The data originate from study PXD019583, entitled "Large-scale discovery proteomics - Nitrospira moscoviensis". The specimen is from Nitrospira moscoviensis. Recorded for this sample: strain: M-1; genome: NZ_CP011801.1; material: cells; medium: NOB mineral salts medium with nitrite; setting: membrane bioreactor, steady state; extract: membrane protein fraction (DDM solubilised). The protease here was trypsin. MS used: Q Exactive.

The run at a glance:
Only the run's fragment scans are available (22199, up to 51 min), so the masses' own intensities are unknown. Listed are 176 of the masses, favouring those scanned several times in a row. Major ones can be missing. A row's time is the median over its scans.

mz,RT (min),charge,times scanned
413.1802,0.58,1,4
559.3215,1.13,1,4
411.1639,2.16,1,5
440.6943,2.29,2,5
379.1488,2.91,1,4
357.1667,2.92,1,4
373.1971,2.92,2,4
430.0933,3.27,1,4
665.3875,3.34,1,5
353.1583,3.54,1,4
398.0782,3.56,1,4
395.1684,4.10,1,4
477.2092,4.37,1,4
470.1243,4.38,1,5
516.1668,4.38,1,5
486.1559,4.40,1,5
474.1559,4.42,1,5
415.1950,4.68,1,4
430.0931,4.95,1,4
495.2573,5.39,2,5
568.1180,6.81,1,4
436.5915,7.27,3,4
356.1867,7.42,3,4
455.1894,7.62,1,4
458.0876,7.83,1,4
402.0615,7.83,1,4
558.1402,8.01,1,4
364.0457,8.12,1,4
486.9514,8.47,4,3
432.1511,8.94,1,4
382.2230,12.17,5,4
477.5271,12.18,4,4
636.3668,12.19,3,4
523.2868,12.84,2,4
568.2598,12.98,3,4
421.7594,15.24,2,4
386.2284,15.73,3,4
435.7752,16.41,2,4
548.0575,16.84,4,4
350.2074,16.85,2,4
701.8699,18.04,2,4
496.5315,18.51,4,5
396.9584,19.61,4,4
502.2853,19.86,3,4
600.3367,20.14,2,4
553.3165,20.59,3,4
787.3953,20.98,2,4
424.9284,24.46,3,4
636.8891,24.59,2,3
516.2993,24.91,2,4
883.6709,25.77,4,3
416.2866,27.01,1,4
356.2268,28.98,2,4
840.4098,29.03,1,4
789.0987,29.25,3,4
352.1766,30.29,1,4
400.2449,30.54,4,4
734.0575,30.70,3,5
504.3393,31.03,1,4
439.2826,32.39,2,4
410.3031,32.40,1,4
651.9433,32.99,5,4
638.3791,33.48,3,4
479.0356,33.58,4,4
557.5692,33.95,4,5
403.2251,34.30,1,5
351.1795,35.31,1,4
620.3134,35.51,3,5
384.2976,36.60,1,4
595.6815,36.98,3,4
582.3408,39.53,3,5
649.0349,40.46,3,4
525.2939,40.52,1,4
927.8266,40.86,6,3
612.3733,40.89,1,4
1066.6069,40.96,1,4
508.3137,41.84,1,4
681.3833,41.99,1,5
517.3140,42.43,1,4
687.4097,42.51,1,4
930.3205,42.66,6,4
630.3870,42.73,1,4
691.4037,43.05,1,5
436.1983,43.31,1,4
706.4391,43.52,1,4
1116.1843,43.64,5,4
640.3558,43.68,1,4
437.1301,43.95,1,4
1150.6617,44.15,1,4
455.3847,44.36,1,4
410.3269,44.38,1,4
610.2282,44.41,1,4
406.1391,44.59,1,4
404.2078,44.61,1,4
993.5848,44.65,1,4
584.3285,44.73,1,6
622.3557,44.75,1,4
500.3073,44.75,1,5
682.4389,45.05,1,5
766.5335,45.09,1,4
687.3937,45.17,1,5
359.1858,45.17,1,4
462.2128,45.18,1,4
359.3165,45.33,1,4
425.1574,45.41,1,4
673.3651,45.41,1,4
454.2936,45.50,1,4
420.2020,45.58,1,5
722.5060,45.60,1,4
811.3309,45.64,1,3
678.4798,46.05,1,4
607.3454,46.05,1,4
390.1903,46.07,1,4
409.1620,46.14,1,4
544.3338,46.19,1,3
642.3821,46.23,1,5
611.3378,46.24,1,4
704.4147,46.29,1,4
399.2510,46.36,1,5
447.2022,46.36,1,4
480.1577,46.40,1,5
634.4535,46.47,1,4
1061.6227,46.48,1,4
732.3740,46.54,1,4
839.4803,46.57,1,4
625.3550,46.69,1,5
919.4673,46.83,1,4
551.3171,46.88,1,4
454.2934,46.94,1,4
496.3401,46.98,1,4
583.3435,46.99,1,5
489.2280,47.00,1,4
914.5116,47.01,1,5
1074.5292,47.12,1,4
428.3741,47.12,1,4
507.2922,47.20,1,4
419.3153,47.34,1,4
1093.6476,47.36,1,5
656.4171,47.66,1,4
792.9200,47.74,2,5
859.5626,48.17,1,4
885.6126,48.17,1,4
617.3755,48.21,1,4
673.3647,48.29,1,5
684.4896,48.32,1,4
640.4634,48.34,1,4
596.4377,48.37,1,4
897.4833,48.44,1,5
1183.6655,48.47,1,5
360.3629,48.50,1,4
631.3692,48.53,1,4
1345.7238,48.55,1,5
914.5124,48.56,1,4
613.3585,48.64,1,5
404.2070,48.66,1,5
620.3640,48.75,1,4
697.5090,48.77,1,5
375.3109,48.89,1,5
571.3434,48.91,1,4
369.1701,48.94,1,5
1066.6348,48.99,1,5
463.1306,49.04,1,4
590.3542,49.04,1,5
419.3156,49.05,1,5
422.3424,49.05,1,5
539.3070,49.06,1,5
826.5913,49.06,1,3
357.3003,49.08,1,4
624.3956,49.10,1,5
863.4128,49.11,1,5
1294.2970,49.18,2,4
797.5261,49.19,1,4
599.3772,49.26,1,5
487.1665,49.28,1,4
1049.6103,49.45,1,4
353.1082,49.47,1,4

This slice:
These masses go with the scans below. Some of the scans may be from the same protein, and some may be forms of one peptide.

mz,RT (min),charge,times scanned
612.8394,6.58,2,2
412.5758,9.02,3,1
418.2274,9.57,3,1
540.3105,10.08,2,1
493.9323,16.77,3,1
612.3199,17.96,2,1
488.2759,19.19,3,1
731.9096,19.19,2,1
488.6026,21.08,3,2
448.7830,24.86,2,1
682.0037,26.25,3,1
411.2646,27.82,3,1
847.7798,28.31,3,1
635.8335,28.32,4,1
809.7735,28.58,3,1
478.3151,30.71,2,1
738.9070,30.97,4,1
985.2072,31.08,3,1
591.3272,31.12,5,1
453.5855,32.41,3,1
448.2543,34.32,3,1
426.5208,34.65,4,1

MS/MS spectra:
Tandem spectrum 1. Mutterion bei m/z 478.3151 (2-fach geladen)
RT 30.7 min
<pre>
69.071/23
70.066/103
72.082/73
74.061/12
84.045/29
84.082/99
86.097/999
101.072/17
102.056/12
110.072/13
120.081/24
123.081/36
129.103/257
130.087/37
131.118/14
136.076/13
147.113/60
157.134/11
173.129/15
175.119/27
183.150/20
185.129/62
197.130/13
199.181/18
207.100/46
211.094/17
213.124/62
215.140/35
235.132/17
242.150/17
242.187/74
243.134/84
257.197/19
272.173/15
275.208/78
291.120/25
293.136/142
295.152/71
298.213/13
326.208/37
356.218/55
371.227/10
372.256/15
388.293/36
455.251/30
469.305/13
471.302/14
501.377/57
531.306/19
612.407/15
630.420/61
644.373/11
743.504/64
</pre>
Hits:
* (fo)-AILEILKK [fairly high, 85%]
* something else [very low, 15%]
Protein: Small ribosomal subunit protein uS8 (rpsH, A0A0K2G9M0)
Assigned peaks: imm(E-H2O) at 84.045 | imm(K-NH3) at 84.082 | imm(L/I) at 86.097 | imm(E) at 102.056 | y1-H2O at 129.103 | y1-NH3 at 130.087 | y1 at 147.113 | a2 at 185.129 | b2 at 213.124 | int LE-CO at 215.140 | int LK at 242.187 | int LE at 243.134 | y2-H2O at 257.197 | y2 at 275.208 | a3 at 298.213 | b3 at 326.208 | int ILE at 356.218 | y6(2+) at 372.256 | y3 at 388.293 | b4 at 455.251 | prec-H2O(2+) at 469.305 | y4 at 501.377 | y5-H2O at 612.407 | y5 at 630.420 | y6 at 743.504

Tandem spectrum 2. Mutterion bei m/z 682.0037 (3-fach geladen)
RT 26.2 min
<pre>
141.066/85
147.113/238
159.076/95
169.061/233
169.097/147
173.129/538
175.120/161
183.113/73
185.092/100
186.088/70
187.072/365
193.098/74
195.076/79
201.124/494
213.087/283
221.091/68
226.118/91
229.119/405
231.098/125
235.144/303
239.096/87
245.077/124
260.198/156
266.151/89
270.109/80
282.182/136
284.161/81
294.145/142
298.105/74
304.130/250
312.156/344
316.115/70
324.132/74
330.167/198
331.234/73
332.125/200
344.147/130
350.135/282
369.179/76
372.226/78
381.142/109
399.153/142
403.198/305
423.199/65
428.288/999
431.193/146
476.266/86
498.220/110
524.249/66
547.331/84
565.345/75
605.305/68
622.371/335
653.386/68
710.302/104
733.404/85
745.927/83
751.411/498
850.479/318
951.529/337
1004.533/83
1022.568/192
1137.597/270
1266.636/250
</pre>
Hits:
* EGYVETVEDATVEGHPALK [high, 99%]
Protein: Small ribosomal subunit protein uS8 (rpsH, A0A0K2G9M0)
Assigned peaks: y1 at 147.113 | a2 at 159.076 | b2-H2O at 169.061 | int PA at 169.097 | int TV-CO at 173.129 | int TV-H2O at 183.113 | b2 at 187.072 | int GY-CO at 193.098 | int TV at 201.124 | int ET-H2O at 213.087 | int GY at 221.091 | int VE at 229.119 | int ET at 231.098 | int ED at 245.077 | y2 at 260.198 | int PAL at 282.182 | int EDA-H2O at 298.105 | int VET-H2O at 312.156 | int EDA at 316.115 | int EGH at 324.132 | int VET at 330.167 | y3 at 331.234 | b3-H2O at 332.125 | int VED at 344.147 | b3 at 350.135 | int VEGH at 423.199 | y4 at 428.288 | b4-H2O at 431.193 | y9(2+) at 476.266 | y5 at 565.345 | y6 at 622.371 | y7-H2O at 733.404 | y7 at 751.411 | y8 at 850.479 | y9 at 951.529 | y10 at 1022.568 | y11 at 1137.597 | y12 at 1266.636

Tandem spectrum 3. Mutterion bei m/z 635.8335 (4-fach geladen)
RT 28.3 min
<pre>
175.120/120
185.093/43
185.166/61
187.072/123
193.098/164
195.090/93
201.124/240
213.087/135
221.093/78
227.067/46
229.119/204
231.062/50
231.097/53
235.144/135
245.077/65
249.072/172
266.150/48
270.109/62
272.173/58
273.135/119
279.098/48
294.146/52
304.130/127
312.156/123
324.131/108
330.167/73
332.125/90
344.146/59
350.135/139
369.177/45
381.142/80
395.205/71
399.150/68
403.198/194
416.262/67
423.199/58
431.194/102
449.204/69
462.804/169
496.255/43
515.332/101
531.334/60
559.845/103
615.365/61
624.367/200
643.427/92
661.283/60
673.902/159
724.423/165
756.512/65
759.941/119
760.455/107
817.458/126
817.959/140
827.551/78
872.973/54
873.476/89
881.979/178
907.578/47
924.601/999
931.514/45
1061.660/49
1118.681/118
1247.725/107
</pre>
Compared with scan 2, this peptide measures about 496.32 Da heavier. The peaks in common include scan 2's b2 and b3. Shifted by that mass: scan 2's y1 to 643.427 (y5 here), y2 to 756.512 (y6 here), y3 to 827.551 (y7 here), y4 to 924.601 (y8 here), y5 to 1061.660 (y9 here).
Hits:
* EGYVETVEDATVEGHPALKVQLR [high, 99%]
Protein: Small ribosomal subunit protein uS8 (rpsH, A0A0K2G9M0)
Assigned peaks: y1 at 175.120 | b2 at 187.072 | int GY-CO at 193.098 | int GH at 195.090 | int TV at 201.124 | int ET-H2O at 213.087 | int GY at 221.093 | int ED-H2O at 227.067 | int VE at 229.119 | int ET at 231.097 | int ED at 245.077 | int VET-H2O at 312.156 | int EGH at 324.131 | int VET at 330.167 | b3-H2O at 332.125 | int VED at 344.146 | b3 at 350.135 | y3 at 416.262 | int VEGH at 423.199 | b4-H2O at 431.194 | b4 at 449.204 | y8(2+) at 462.804 | y4 at 515.332 | y9(2+) at 531.334 | y10(2+) at 559.845 | y11-H2O(2+) at 615.365 | y11(2+) at 624.367 | y5 at 643.427 | b6-H2O at 661.283 | y12(2+) at 673.902 | y13(2+) at 724.423 | y6 at 756.512 | y14(2+) at 759.941 | y15(2+) at 817.458 | y15(2+) isotope at 817.959 | y7 at 827.551 | y16-H2O(2+) at 872.973 | y16-H2O(2+) isotope at 873.476 | y16(2+) at 881.979 | y8-NH3 at 907.578 | y8 at 924.601 | y17(2+) at 931.514 | y9 at 1061.660 | y10 at 1118.681 | y11 at 1247.725

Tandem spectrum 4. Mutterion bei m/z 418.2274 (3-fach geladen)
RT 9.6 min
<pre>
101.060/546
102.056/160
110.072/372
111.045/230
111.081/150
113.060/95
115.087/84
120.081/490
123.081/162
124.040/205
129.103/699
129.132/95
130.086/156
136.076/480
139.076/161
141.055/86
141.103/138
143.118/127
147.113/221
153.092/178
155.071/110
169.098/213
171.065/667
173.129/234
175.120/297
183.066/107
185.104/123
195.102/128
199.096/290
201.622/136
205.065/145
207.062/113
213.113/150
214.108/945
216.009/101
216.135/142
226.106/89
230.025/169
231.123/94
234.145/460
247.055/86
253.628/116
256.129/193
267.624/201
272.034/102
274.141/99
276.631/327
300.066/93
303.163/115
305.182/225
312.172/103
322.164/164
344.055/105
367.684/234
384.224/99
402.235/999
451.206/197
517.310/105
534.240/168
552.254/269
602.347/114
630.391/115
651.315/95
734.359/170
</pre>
Hits:
* (fo)-RHETVTVPASK [medium, 80%]
* something else [very low, 20%]
Protein: Small ribosomal subunit protein uS8 (rpsH, A0A0K2G9M0), if the peptide is right
Assigned peaks: imm(E) at 102.056 | imm(H) at 110.072 | y1-H2O at 129.103 | y1-NH3 at 130.086 | y1 at 147.113 | b1 at 185.104 | y4(2+) at 201.622 | y2-H2O at 216.135 | b3(2+) at 226.106 | y2 at 234.145 | int PAS at 256.129 | b4-H2O(2+) at 267.624 | b4(2+) at 276.631 | y3 at 305.182 | b2 at 322.164 | b6-H2O(2+) at 367.684 | y4-H2O at 384.224 | y4 at 402.235 | b3 at 451.206 | b4-H2O at 534.240 | b4 at 552.254 | y6 at 602.347 | b5 at 651.315 | b6-H2O at 734.359

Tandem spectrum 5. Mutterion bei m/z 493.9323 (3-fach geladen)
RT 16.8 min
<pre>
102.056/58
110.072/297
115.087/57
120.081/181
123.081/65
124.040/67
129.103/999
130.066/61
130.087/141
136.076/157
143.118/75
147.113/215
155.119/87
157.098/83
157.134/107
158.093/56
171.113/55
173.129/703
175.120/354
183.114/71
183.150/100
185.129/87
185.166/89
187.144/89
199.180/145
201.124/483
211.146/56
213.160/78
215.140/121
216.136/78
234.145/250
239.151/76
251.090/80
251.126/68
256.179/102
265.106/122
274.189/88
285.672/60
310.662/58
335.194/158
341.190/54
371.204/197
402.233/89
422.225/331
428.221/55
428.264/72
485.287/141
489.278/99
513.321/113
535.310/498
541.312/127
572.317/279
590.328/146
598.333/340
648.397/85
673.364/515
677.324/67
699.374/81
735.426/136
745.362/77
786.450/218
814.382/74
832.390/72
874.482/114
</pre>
Hits:
* VRN(deam)GIGM(ox)SILSTSK [high, 98%]
Protein: Small ribosomal subunit protein uS8 (rpsH, A0A0K2G9M0)
Assigned peaks: y1-H2O at 129.103 | y1-NH3 at 130.087 | y1 at 147.113 | y2-H2O at 216.136 | y2 at 234.145 | b2-NH3 at 239.151 | b2 at 256.179 | y3 at 335.194 | b3 at 371.204 | y4 at 422.225 | b4 at 428.221 | y5 at 535.310 | b5 at 541.312 | b6 at 598.333 | y6 at 648.397 | y7 at 735.426 | b7 at 745.362 | b8-H2O at 814.382 | b8 at 832.390

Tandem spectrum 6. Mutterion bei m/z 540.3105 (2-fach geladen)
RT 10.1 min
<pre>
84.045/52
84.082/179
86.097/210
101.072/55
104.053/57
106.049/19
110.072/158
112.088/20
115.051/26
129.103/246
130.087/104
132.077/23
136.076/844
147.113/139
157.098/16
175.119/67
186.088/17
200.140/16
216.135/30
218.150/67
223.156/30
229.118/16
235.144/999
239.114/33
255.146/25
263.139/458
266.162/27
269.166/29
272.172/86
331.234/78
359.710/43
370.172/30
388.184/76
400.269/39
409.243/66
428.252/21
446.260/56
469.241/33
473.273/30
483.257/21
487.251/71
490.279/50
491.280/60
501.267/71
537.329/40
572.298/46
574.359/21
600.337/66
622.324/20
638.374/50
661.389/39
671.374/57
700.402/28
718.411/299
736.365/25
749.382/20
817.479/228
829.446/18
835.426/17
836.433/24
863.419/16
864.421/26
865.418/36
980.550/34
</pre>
Hits:
* VYVGSKDIAK [high, 99%]
Protein: Small ribosomal subunit protein uS8 (rpsH, A0A0K2G9M0)
Assigned peaks: imm(K-NH3) at 84.082 | imm(L/I) at 86.097 | y1-H2O at 129.103 | y1-NH3 at 130.087 | imm(Y) at 136.076 | y1 at 147.113 | int VG at 157.098 | y2-H2O at 200.140 | int SK at 216.135 | y2 at 218.150 | int DI at 229.118 | a2 at 235.144 | b2 at 263.139 | y3 at 331.234 | y7(2+) at 359.710 | int GSKD at 388.184 | y8(2+) at 409.243 | y4-H2O at 428.252 | y4 at 446.260 | y5 at 574.359 | y6 at 661.389 | y7-H2O at 700.402 | y7 at 718.411 | b7 at 749.382 | y8 at 817.479 | y9 at 980.550

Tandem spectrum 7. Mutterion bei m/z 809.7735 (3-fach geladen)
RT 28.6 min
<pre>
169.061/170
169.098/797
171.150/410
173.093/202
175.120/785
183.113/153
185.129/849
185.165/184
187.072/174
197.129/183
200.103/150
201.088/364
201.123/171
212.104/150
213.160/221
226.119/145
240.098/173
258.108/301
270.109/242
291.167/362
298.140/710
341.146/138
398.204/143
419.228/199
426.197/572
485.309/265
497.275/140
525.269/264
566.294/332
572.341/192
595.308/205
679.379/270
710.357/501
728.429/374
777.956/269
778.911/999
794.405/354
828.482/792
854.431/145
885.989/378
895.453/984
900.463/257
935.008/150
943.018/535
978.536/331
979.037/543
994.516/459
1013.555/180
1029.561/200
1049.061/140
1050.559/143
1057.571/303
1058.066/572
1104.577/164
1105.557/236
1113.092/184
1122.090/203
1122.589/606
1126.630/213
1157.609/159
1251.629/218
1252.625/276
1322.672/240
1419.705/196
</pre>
Hits:
* IAEGTANDTVQAIIINGGTGISRR [fairly high, 90%]
Protein: Molybdenum cofactor biosynthesis protein B (moaB, A0A0K2GB33)
Assigned peaks: y1 at 175.120 | b2 at 185.129 | int AEG-H2O at 240.098 | int AEG at 258.108 | b6-H2O at 525.269 | y11(2+) at 572.341 | y14(2+) at 728.429 | y15(2+) at 777.956 | y16(2+) at 828.482 | y17(2+) at 885.989 | y9-NH3 at 900.463 | y18(2+) at 943.018 | y19(2+) at 978.536 | y19(2+) isotope at 979.037 | y10-NH3 at 1013.555 | y21-NH3(2+) at 1049.061 | y21(2+) at 1057.571 | y21(2+) isotope at 1058.066 | y22-H2O(2+) at 1113.092 | y22(2+) at 1122.090 | y11-NH3 at 1126.630 | y23(2+) at 1157.609

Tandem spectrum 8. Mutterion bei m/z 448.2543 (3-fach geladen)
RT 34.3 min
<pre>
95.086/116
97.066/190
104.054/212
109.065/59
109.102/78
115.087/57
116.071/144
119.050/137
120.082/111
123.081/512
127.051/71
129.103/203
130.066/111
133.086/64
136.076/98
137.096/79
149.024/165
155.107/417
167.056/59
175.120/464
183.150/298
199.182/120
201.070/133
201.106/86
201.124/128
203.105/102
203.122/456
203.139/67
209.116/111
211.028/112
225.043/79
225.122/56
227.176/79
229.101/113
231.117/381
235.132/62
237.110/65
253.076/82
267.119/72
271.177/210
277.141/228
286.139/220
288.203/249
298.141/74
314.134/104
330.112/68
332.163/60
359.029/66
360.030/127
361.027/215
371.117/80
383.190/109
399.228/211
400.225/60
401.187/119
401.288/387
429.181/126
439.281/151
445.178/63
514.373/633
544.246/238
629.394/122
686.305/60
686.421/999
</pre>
Hits:
* MVTDPIGDLLIR [high, 99%]
Protein: Small ribosomal subunit protein uS8 (rpsH, A0A0K2G9M0)
Assigned peaks: imm(M) at 104.054 | y1 at 175.120 | int LL-CO at 199.182 | int VT at 201.124 | a2 at 203.122 | int LL at 227.176 | b2 at 231.117 | y2-NH3 at 271.177 | int IGD at 286.139 | y2 at 288.203 | int TDP at 314.134 | b3 at 332.163 | int DPIG at 383.190 | int IGDL at 399.228 | y3 at 401.288 | b4-H2O at 429.181 | y4 at 514.373 | b5 at 544.246 | y5 at 629.394 | y6 at 686.421

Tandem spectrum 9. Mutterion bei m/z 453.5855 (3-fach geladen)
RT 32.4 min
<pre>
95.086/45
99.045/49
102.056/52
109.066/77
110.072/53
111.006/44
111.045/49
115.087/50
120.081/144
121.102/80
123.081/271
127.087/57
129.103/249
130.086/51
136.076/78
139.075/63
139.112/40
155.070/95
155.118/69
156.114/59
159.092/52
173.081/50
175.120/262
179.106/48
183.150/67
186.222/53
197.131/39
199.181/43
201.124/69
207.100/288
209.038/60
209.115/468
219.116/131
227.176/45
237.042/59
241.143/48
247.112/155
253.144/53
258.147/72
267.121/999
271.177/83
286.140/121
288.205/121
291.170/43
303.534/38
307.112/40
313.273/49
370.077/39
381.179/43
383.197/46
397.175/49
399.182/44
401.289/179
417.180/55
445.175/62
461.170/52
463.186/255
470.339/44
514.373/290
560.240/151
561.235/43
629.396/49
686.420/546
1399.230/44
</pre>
Relative to scan 8, the neutral mass is about 15.99 Da heavier. Recurring here: that scan's y1, y2, y3, y4, y5 and y6. Moved by the same mass: scan 8's b2 to 247.112, b5 to 560.240.
Hits:
* M(ox)VTDPIGDLLIR [high, 99%]
Protein: Small ribosomal subunit protein uS8 (rpsH, A0A0K2G9M0)
Assigned peaks: y1 at 175.120 | a2 at 219.116 | b2 at 247.112 | y2-NH3 at 271.177 | int IGD at 286.140 | y2 at 288.205 | int DPIG at 383.197 | y3 at 401.289 | b4-H2O at 445.175 | b4 at 463.186 | y4 at 514.373 | b5 at 560.240 | y5 at 629.396 | y6 at 686.420

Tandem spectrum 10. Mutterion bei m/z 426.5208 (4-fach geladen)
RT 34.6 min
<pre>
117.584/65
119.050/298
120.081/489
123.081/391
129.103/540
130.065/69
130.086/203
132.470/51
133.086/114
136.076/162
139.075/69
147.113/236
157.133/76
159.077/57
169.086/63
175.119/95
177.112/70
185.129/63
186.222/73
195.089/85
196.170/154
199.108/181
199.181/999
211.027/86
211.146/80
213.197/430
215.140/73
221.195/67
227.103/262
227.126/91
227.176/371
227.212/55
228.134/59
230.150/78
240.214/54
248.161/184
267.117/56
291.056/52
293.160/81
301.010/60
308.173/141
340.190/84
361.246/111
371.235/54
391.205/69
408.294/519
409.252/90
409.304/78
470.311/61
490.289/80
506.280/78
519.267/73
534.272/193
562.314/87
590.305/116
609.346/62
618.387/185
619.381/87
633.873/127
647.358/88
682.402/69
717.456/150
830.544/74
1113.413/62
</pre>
Hits:
* LILPELGHLVKELTK [fairly high, 90%]
Protein: Molybdenum cofactor biosynthesis protein B (moaB, A0A0K2GB33)
Assigned peaks: y1-H2O at 129.103 | y1-NH3 at 130.086 | y1 at 147.113 | a2 at 199.181 | b2 at 227.176 | y2-H2O at 230.150 | y2 at 248.161 | int LGH at 308.173 | int LPE at 340.190 | y3 at 361.246 | y4 at 490.289 | int PELGH at 534.272 | y5 at 618.387 | y11(2+) at 633.873 | y12(2+) at 682.402 | y6 at 717.456 | y7 at 830.544

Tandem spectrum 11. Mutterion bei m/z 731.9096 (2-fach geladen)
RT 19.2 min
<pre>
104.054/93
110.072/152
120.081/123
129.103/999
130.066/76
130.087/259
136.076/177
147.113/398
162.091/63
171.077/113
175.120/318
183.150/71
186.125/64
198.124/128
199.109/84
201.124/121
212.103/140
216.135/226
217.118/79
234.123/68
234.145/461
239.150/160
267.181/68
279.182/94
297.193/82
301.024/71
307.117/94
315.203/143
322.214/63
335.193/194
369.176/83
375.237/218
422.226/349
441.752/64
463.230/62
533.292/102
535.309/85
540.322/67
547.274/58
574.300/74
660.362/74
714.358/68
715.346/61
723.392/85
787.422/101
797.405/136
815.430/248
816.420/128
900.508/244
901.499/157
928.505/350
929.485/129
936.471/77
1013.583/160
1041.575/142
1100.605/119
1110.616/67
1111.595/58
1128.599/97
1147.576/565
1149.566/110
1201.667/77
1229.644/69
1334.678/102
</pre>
Against scan 5, the neutral mass is about 16.97 Da lighter. Recurring here: scan 5's y1, y2, y3, y4 and y5. Shifted by that mass: scan 5's b8 to 815.430.
Hits:
* VRNGIGMSILSTSK [high, 99%]
Protein: Small ribosomal subunit protein uS8 (rpsH, A0A0K2G9M0)
Assigned peaks: imm(M) at 104.054 | y1-H2O at 129.103 | y1-NH3 at 130.087 | y1 at 147.113 | y2-H2O at 216.135 | y2-NH3 at 217.118 | y2 at 234.145 | b2-NH3 at 239.150 | y3 at 335.193 | y4 at 422.226 | y5 at 535.309 | b5 at 540.322 | prec-NH3(2+) at 723.392 | a8 at 787.422 | b8-H2O at 797.405 | b8 at 815.430 | a9 at 900.508 | b9 at 928.505 | b10 at 1041.575 | b11-H2O at 1110.616 | b11-NH3 at 1111.595 | b11 at 1128.599 | a12 at 1201.667 | b12 at 1229.644

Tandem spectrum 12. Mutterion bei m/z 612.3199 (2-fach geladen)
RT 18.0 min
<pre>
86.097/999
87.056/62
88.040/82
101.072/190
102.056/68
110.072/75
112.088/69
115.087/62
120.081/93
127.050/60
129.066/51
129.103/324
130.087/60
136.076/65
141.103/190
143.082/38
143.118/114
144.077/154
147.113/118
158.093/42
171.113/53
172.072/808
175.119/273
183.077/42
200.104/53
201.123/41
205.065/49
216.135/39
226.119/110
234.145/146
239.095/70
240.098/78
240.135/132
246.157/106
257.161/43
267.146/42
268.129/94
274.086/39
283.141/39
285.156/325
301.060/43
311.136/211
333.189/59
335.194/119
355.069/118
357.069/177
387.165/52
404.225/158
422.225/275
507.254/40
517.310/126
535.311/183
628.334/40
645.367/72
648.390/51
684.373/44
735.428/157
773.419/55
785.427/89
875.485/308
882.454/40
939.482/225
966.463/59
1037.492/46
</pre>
Against scan 11, this peptide measures about 239.18 Da lighter. Shared peaks include scan 11's y1, y2, y3, y4 and y5.
Hits:
* NGIGM(ox)SILSTSK [high, 99%]
Protein: Small ribosomal subunit protein uS8 (rpsH, A0A0K2G9M0)
Assigned peaks: imm(L/I) at 86.097 | a1 at 87.056 | y1-H2O at 129.103 | y1-NH3 at 130.087 | int GI-CO at 143.118 | a2 at 144.077 | y1 at 147.113 | int GI at 171.113 | b2 at 172.072 | int SI at 201.123 | int GM(ox) at 205.065 | y2-H2O at 216.135 | y2 at 234.145 | a3 at 257.161 | b3-H2O at 267.146 | b3-NH3 at 268.129 | b3 at 285.156 | y3 at 335.194 | y4 at 422.225 | y5 at 535.311 | y6 at 648.390 | y7 at 735.428 | y9-CH4SO at 875.485 | y8 at 882.454 | y9 at 939.482

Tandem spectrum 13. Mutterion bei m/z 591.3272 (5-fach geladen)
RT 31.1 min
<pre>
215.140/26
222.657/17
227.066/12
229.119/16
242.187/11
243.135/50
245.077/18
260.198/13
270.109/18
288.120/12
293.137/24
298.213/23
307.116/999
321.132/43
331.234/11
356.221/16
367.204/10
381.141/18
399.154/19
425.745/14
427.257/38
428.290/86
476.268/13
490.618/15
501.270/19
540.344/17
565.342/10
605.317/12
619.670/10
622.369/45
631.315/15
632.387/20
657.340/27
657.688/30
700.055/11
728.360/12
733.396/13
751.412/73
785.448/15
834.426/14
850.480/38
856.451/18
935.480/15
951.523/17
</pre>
Compared with scan 2, this peptide measures about 908.61 Da heavier. Recurring here: scan 2's y3, y4, y5, y6, y7, y8, y9 and y9(2+).
Hits:
* AILEILKKEGYVETVEDATVEGHPALK [fairly high, 90%]
Protein: Small ribosomal subunit protein uS8 (rpsH, A0A0K2G9M0)
Assigned peaks: y2-H2O at 242.187 | y2 at 260.198 | int DAT-H2O at 270.109 | int DAT at 288.120 | b3 at 298.213 | y3 at 331.234 | int ILE at 356.221 | y7-H2O(2+) at 367.204 | y8(2+) at 425.745 | b4 at 427.257 | y4 at 428.290 | y9(2+) at 476.268 | b5 at 540.344 | y5 at 565.342 | y6 at 622.369 | y7-H2O at 733.396 | y7 at 751.412 | b14-H2O(2+) at 785.448 | y8 at 850.480 | y9 at 951.523

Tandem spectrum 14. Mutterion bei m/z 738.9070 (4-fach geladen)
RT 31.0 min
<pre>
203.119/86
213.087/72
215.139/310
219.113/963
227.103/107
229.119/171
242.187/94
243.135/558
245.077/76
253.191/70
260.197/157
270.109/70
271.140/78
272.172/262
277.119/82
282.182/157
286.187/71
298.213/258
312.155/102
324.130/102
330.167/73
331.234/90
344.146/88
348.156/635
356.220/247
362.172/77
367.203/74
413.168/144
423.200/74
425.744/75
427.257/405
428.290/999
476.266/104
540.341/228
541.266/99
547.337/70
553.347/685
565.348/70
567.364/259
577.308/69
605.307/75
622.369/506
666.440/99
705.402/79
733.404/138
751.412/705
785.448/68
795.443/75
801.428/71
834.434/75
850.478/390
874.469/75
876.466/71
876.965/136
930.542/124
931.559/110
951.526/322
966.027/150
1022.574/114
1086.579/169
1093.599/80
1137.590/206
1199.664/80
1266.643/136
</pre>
Same neutral mass as scan 13, in a different charge state and at about the same time. Shared peaks include that scan's y4, y5, y6, y7, y8, y8(2+), y9 and y9(2+).
Hits:
* AILEILKKEGYVETVEDATVEGHPALK [high, 99%]
Protein: Small ribosomal subunit protein uS8 (rpsH, A0A0K2G9M0)
Assigned peaks: int LE-CO at 215.139 | int VE at 229.119 | y2-H2O at 242.187 | int LE at 243.135 | int ED at 245.077 | y2 at 260.197 | int PAL at 282.182 | b3 at 298.213 | int VET-H2O at 312.155 | int EGH at 324.130 | int VET at 330.167 | y3 at 331.234 | int VED at 344.146 | int ILE at 356.220 | y7-H2O(2+) at 367.203 | int VEGH at 423.200 | y8(2+) at 425.744 | b4 at 427.257 | y4 at 428.290 | y9(2+) at 476.266 | b5 at 540.341 | y5 at 565.348 | y6 at 622.369 | y7-H2O at 733.404 | y7 at 751.412 | b14-H2O(2+) at 785.448 | y8 at 850.478 | y9 at 951.526 | b17(2+) at 966.027 | y10 at 1022.574 | y11 at 1137.590 | y12 at 1266.643

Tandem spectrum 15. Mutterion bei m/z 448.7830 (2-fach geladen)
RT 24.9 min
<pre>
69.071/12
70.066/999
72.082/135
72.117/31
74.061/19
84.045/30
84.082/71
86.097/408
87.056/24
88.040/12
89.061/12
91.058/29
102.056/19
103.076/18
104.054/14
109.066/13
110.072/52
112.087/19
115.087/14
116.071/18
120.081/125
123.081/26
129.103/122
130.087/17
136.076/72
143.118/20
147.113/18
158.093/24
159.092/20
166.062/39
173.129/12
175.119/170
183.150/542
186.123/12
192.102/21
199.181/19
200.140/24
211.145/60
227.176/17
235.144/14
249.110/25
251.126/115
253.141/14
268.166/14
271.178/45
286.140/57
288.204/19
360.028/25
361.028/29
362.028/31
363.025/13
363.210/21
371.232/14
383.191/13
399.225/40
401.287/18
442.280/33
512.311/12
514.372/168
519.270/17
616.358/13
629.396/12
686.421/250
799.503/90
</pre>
Relative to scan 8, this peptide measures about 446.19 Da lighter. Shared peaks include scan 8's y1, y2, y3, y4, y5 and y6.
Hits:
* PIGDLLIR [high, 99%]
Protein: Small ribosomal subunit protein uS8 (rpsH, A0A0K2G9M0)
Assigned peaks: imm(P) at 70.066 | imm(L/I) at 86.097 | imm(D) at 88.040 | imm(R-NH3) at 112.087 | y1-NH3 at 158.093 | y1 at 175.119 | a2 at 183.150 | int LL-CO at 199.181 | b2 at 211.145 | int LL at 227.176 | b3 at 268.166 | y2-NH3 at 271.178 | int IGD at 286.140 | y2 at 288.204 | b4 at 383.191 | int IGDL at 399.225 | y3 at 401.287 | y4 at 514.372 | y5 at 629.396 | y6 at 686.421 | y7 at 799.503

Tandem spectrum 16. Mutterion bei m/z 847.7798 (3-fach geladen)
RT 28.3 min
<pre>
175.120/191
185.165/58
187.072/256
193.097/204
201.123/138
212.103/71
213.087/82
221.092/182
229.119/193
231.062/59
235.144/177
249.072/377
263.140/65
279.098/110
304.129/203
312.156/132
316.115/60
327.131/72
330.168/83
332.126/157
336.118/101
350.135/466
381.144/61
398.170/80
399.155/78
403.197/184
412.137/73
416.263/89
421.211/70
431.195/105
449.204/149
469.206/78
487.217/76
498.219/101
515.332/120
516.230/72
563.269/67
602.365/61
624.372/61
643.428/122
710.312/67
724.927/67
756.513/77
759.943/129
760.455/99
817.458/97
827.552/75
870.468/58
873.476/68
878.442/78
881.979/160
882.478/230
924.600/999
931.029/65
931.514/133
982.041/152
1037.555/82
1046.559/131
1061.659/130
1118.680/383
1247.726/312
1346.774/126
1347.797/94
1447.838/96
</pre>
Hits:
* EGYVETVEDATVEGHPALKVQLR via the M+1 peak [high, 99%]
Protein: Small ribosomal subunit protein uS8 (rpsH, A0A0K2G9M0)
Assigned peaks: y1 at 175.120 | b2 at 187.072 | int GY-CO at 193.097 | int TV at 201.123 | int GY at 221.092 | int VE at 229.119 | int YV-CO at 235.144 | int YV at 263.140 | int VET-H2O at 312.156 | int EDA at 316.115 | int VET at 330.168 | b3-H2O at 332.126 | b3 at 350.135 | y3 at 416.263 | a4 at 421.211 | b4-H2O at 431.195 | b4 at 449.204 | y4 at 515.332 | y11(2+) at 624.372 | y5 at 643.428 | y6 at 756.513 | y14(2+) at 759.943 | y15(2+) at 817.458 | y7 at 827.552 | y16(2+) at 881.979 | y16(2+) isotope at 882.478 | y8 at 924.600 | y17(2+) at 931.514 | y18(2+) at 982.041 | y19-H2O(2+) at 1037.555 | y19(2+) at 1046.559 | y9 at 1061.659 | y10 at 1118.680 | y11 at 1247.726 | y13 at 1447.838

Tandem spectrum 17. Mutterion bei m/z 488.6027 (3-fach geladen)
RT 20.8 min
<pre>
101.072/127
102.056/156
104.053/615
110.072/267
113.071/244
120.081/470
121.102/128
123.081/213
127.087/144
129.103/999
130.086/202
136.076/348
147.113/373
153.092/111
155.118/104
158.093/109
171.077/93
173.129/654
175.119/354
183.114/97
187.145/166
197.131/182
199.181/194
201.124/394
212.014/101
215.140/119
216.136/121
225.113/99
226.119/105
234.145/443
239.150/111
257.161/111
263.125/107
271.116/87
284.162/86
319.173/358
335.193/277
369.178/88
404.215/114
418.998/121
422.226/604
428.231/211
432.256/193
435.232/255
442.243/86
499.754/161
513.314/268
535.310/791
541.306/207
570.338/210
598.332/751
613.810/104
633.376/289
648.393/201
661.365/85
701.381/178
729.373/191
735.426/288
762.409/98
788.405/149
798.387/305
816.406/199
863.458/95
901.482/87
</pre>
Against scan 11, this peptide measures about 0.98 Da heavier. Shared peaks include scan 11's y1, y2, y3, y4 and y5. Shifted by that mass: that scan's b5 to 541.306, b8 to 816.406.
Hits:
* VRN(deam)GIGMSILSTSK [fairly high, 90%]
Protein: Small ribosomal subunit protein uS8 (rpsH, A0A0K2G9M0)
Assigned peaks: imm(M) at 104.053 | y1-H2O at 129.103 | y1-NH3 at 130.086 | y1 at 147.113 | y2-H2O at 216.136 | y2 at 234.145 | b2-NH3 at 239.150 | y3 at 335.193 | y4-H2O at 404.215 | y4 at 422.226 | b4 at 428.231 | int RN(deam)GI at 442.243 | a5 at 513.314 | y5 at 535.310 | b5 at 541.306 | a6 at 570.338 | b6 at 598.332 | y6 at 648.393 | a7 at 701.381 | b7 at 729.373 | y7 at 735.426 | a8 at 788.405 | b8-H2O at 798.387 | b8 at 816.406

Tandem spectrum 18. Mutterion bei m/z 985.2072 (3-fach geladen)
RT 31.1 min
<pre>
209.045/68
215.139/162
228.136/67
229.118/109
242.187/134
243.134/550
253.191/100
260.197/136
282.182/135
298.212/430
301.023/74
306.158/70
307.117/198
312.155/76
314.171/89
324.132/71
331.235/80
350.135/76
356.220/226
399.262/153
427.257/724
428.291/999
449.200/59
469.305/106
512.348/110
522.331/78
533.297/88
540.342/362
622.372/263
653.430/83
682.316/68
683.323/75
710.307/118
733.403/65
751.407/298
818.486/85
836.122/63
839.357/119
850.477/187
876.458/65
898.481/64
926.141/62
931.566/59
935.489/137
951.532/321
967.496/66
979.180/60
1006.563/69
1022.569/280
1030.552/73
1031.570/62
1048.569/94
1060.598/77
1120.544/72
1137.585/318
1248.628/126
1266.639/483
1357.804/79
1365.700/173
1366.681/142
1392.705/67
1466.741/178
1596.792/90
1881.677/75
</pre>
Hits:
* AILEILKKEGYVETVEDATVEGHPALK via the M+1 peak [high, 99%]
Protein: Small ribosomal subunit protein uS8 (rpsH, A0A0K2G9M0)
Assigned peaks: int LE-CO at 215.139 | int VE at 229.118 | y2-H2O at 242.187 | int LE at 243.134 | y2 at 260.197 | int PAL at 282.182 | b3 at 298.212 | int HPA at 306.158 | int EGH at 324.132 | y3 at 331.235 | int EGY at 350.135 | int ILE at 356.220 | a4 at 399.262 | b4 at 427.257 | y4 at 428.291 | int ILEI at 469.305 | a5 at 512.348 | b5-H2O at 522.331 | b5 at 540.342 | y6 at 622.372 | b6 at 653.430 | y7-H2O at 733.403 | y7 at 751.407 | y8 at 850.477 | y9 at 951.532 | prec-NH3(3+) at 979.180 | y10 at 1022.569 | y11-NH3 at 1120.544 | y11 at 1137.585 | y12-H2O at 1248.628 | y12 at 1266.639 | b12 at 1357.804 | y13 at 1365.700 | y14 at 1466.741

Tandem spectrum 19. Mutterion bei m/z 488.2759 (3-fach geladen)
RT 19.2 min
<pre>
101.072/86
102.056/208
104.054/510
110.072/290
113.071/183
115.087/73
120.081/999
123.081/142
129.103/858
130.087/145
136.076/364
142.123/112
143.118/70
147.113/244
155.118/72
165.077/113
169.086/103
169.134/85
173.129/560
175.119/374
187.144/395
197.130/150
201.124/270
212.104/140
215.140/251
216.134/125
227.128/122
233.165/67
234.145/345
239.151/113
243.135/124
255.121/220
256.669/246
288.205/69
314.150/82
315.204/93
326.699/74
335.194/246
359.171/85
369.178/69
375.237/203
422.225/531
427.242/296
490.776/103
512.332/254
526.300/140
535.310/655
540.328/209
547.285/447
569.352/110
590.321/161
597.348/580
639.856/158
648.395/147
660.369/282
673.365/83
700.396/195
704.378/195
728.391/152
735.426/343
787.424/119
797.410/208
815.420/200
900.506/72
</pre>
The same neutral mass as scan 11, in a different charge state and at about the same time. Shared peaks include scan 11's b5, b8, y1, y2, y3, y4 and y5.
Hits:
* VRNGIGMSILSTSK [high, 99%]
Protein: Small ribosomal subunit protein uS8 (rpsH, A0A0K2G9M0)
Assigned peaks: imm(M) at 104.054 | y1-H2O at 129.103 | y1-NH3 at 130.087 | y1 at 147.113 | y2-H2O at 216.134 | y2 at 234.145 | b2-NH3 at 239.151 | y3 at 335.194 | y4 at 422.225 | b4 at 427.242 | a5 at 512.332 | y5 at 535.310 | b5 at 540.328 | a6 at 569.352 | b6 at 597.348 | y6 at 648.395 | y13-H2O(2+) at 673.365 | a7 at 700.396 | b7 at 728.391 | y7 at 735.426 | a8 at 787.424 | b8-H2O at 797.410 | b8 at 815.420
Looks chimeric with: KSVPNFEIGDTVR, charge 3, m/z 487.93; its peaks: y1 at 175.119 | b3 at 315.204 | y3 at 375.237 | b5 at 526.300 | y5 at 547.285 | y6 at 660.369

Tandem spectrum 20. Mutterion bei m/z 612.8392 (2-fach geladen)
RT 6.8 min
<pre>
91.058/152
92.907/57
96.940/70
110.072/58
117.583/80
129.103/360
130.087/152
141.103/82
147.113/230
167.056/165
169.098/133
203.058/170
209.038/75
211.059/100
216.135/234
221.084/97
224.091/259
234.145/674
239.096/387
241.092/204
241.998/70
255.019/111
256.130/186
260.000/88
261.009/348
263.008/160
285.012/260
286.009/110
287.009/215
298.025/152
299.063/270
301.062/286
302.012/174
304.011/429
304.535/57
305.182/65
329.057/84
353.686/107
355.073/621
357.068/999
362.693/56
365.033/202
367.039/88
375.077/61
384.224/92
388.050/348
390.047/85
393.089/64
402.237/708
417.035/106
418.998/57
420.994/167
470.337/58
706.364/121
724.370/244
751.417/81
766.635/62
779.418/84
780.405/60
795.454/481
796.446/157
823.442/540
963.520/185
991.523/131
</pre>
Hits:
* RHETVTVPASK [high, 99%]
Protein: Small ribosomal subunit protein uS8 (rpsH, A0A0K2G9M0)
Assigned peaks: imm(H) at 110.072 | y1-H2O at 129.103 | y1-NH3 at 130.087 | y1 at 147.113 | y2-H2O at 216.135 | y2 at 234.145 | int PAS at 256.130 | y3 at 305.182 | b6-H2O(2+) at 353.686 | b6(2+) at 362.693 | y4-H2O at 384.224 | y4 at 402.237 | b6-H2O at 706.364 | b6 at 724.370 | a7 at 795.454 | b7 at 823.442 | b9 at 991.523

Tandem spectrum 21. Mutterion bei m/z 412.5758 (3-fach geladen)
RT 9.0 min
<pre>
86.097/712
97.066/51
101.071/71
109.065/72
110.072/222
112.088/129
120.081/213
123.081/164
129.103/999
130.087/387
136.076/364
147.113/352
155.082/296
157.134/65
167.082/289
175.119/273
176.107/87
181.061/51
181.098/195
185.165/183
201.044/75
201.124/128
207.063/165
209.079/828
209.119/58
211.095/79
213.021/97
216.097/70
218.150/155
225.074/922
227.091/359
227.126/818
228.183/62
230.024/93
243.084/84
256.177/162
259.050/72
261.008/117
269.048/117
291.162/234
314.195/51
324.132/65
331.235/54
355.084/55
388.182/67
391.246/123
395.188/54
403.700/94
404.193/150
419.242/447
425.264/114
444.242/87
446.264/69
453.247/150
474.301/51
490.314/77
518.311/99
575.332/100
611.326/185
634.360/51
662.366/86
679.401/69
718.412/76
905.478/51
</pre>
Against scan 6, this peptide measures about 156.10 Da heavier. The peaks in common include scan 6's y1, y2, y3, y4 and y7. Shifted by that mass: that scan's b2 to 419.242 (b3 here).
Hits:
* RVYVGSKDIAK [high, 99%]
Protein: Small ribosomal subunit protein uS8 (rpsH, A0A0K2G9M0)
Assigned peaks: imm(L/I) at 86.097 | imm(R-NH3) at 112.088 | y1-H2O at 129.103 | y1-NH3 at 130.087 | imm(Y) at 136.076 | y1 at 147.113 | y2-NH3 at 201.124 | y2 at 218.150 | a2 at 228.183 | b2 at 256.177 | y3 at 331.235 | int GSKD at 388.182 | a3 at 391.246 | b3 at 419.242 | b8-H2O(2+) at 444.242 | y4 at 446.264 | b8(2+) at 453.247 | a4 at 490.314 | b4 at 518.311 | b5 at 575.332 | b6 at 662.366 | y7 at 718.412

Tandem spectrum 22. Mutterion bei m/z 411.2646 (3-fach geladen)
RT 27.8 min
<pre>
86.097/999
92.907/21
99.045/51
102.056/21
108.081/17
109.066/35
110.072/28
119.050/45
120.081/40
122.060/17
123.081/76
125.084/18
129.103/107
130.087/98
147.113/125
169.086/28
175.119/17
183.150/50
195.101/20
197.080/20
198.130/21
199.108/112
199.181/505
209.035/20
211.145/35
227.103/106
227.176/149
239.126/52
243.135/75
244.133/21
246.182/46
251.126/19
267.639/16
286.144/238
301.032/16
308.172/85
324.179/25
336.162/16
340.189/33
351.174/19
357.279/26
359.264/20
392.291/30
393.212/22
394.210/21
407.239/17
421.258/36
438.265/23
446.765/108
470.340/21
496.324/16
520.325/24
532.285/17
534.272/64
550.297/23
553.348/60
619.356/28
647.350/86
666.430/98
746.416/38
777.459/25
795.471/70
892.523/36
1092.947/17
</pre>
Against scan 10, the neutral mass is about 471.28 Da lighter. Shared peaks include scan 10's b2 and y1. Shifted by that mass, divided by the ion's charge: scan 10's y6 to 246.182 (y2 here), y7 to 359.264 (y3 here), y12(2+) to 446.765 (y8(2+) here).
Hits:
* LILPELGHLVK [high, 99%]
Protein: Molybdenum cofactor biosynthesis protein B (moaB, A0A0K2GB33)
Assigned peaks: imm(L/I) at 86.097 | imm(E) at 102.056 | imm(H) at 110.072 | y1-H2O at 129.103 | y1-NH3 at 130.087 | y1 at 147.113 | int LP-CO at 183.150 | int PE-CO at 199.108 | a2 at 199.181 | int LP at 211.145 | int PE at 227.103 | b2 at 227.176 | int EL at 243.135 | y2 at 246.182 | int LGH at 308.172 | int LPE at 340.189 | y3 at 359.264 | int GHLV at 407.239 | int LGHL at 421.258 | y8(2+) at 446.765 | y4 at 496.324 | y5 at 553.348 | int PELGHL at 647.350 | y6 at 666.430 | y7-H2O at 777.459 | y7 at 795.471 | y8 at 892.523

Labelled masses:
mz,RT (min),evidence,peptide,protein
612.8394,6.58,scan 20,RHETVTVPASK,rpsH
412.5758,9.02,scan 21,RVYVGSKDIAK,rpsH
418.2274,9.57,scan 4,(fo)-RHETVTVPASK (uncertain),"rpsH, if the peptide is right"
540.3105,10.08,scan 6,VYVGSKDIAK,rpsH
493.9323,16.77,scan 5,VRN(deam)GIGM(ox)SILSTSK,rpsH
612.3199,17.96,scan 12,NGIGM(ox)SILSTSK,rpsH
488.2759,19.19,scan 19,VRNGIGMSILSTSK,rpsH
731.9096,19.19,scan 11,VRNGIGMSILSTSK,rpsH
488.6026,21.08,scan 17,VRN(deam)GIGMSILSTSK,rpsH
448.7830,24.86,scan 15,PIGDLLIR,rpsH
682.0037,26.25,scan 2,EGYVETVEDATVEGHPALK,rpsH
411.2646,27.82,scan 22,LILPELGHLVK,moaB
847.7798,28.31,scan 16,EGYVETVEDATVEGHPALKVQLR via the M+1 peak,rpsH
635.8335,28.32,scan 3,EGYVETVEDATVEGHPALKVQLR,rpsH
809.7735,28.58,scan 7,IAEGTANDTVQAIIINGGTGISRR,moaB
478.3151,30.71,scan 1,(fo)-AILEILKK,rpsH
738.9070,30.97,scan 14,AILEILKKEGYVETVEDATVEGHPALK,rpsH
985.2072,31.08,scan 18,AILEILKKEGYVETVEDATVEGHPALK via the M+1 peak,rpsH
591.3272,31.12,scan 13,AILEILKKEGYVETVEDATVEGHPALK,rpsH
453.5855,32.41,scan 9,M(ox)VTDPIGDLLIR,rpsH
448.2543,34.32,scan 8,MVTDPIGDLLIR,rpsH
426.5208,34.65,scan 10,LILPELGHLVKELTK,moaB

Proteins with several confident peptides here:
- Scans 1, 2, 3, 5, 6, 8, 9, 11, 12, 13, 14, 15, 16, 17, 18, 19, 20 and 21: 11 peptides of Small ribosomal subunit protein uS8 (rpsH, A0A0K2G9M0). These scans cover residues 1-12, 20-30, 34-64 and 85-109 of its 131 residues. Scan 4 may belong here too.
- Scans 7, 10 and 22: 3 peptides of Molybdenum cofactor biosynthesis protein B (moaB, A0A0K2GB33). These scans cover residues 67-90 and 156-170 of its 170 residues.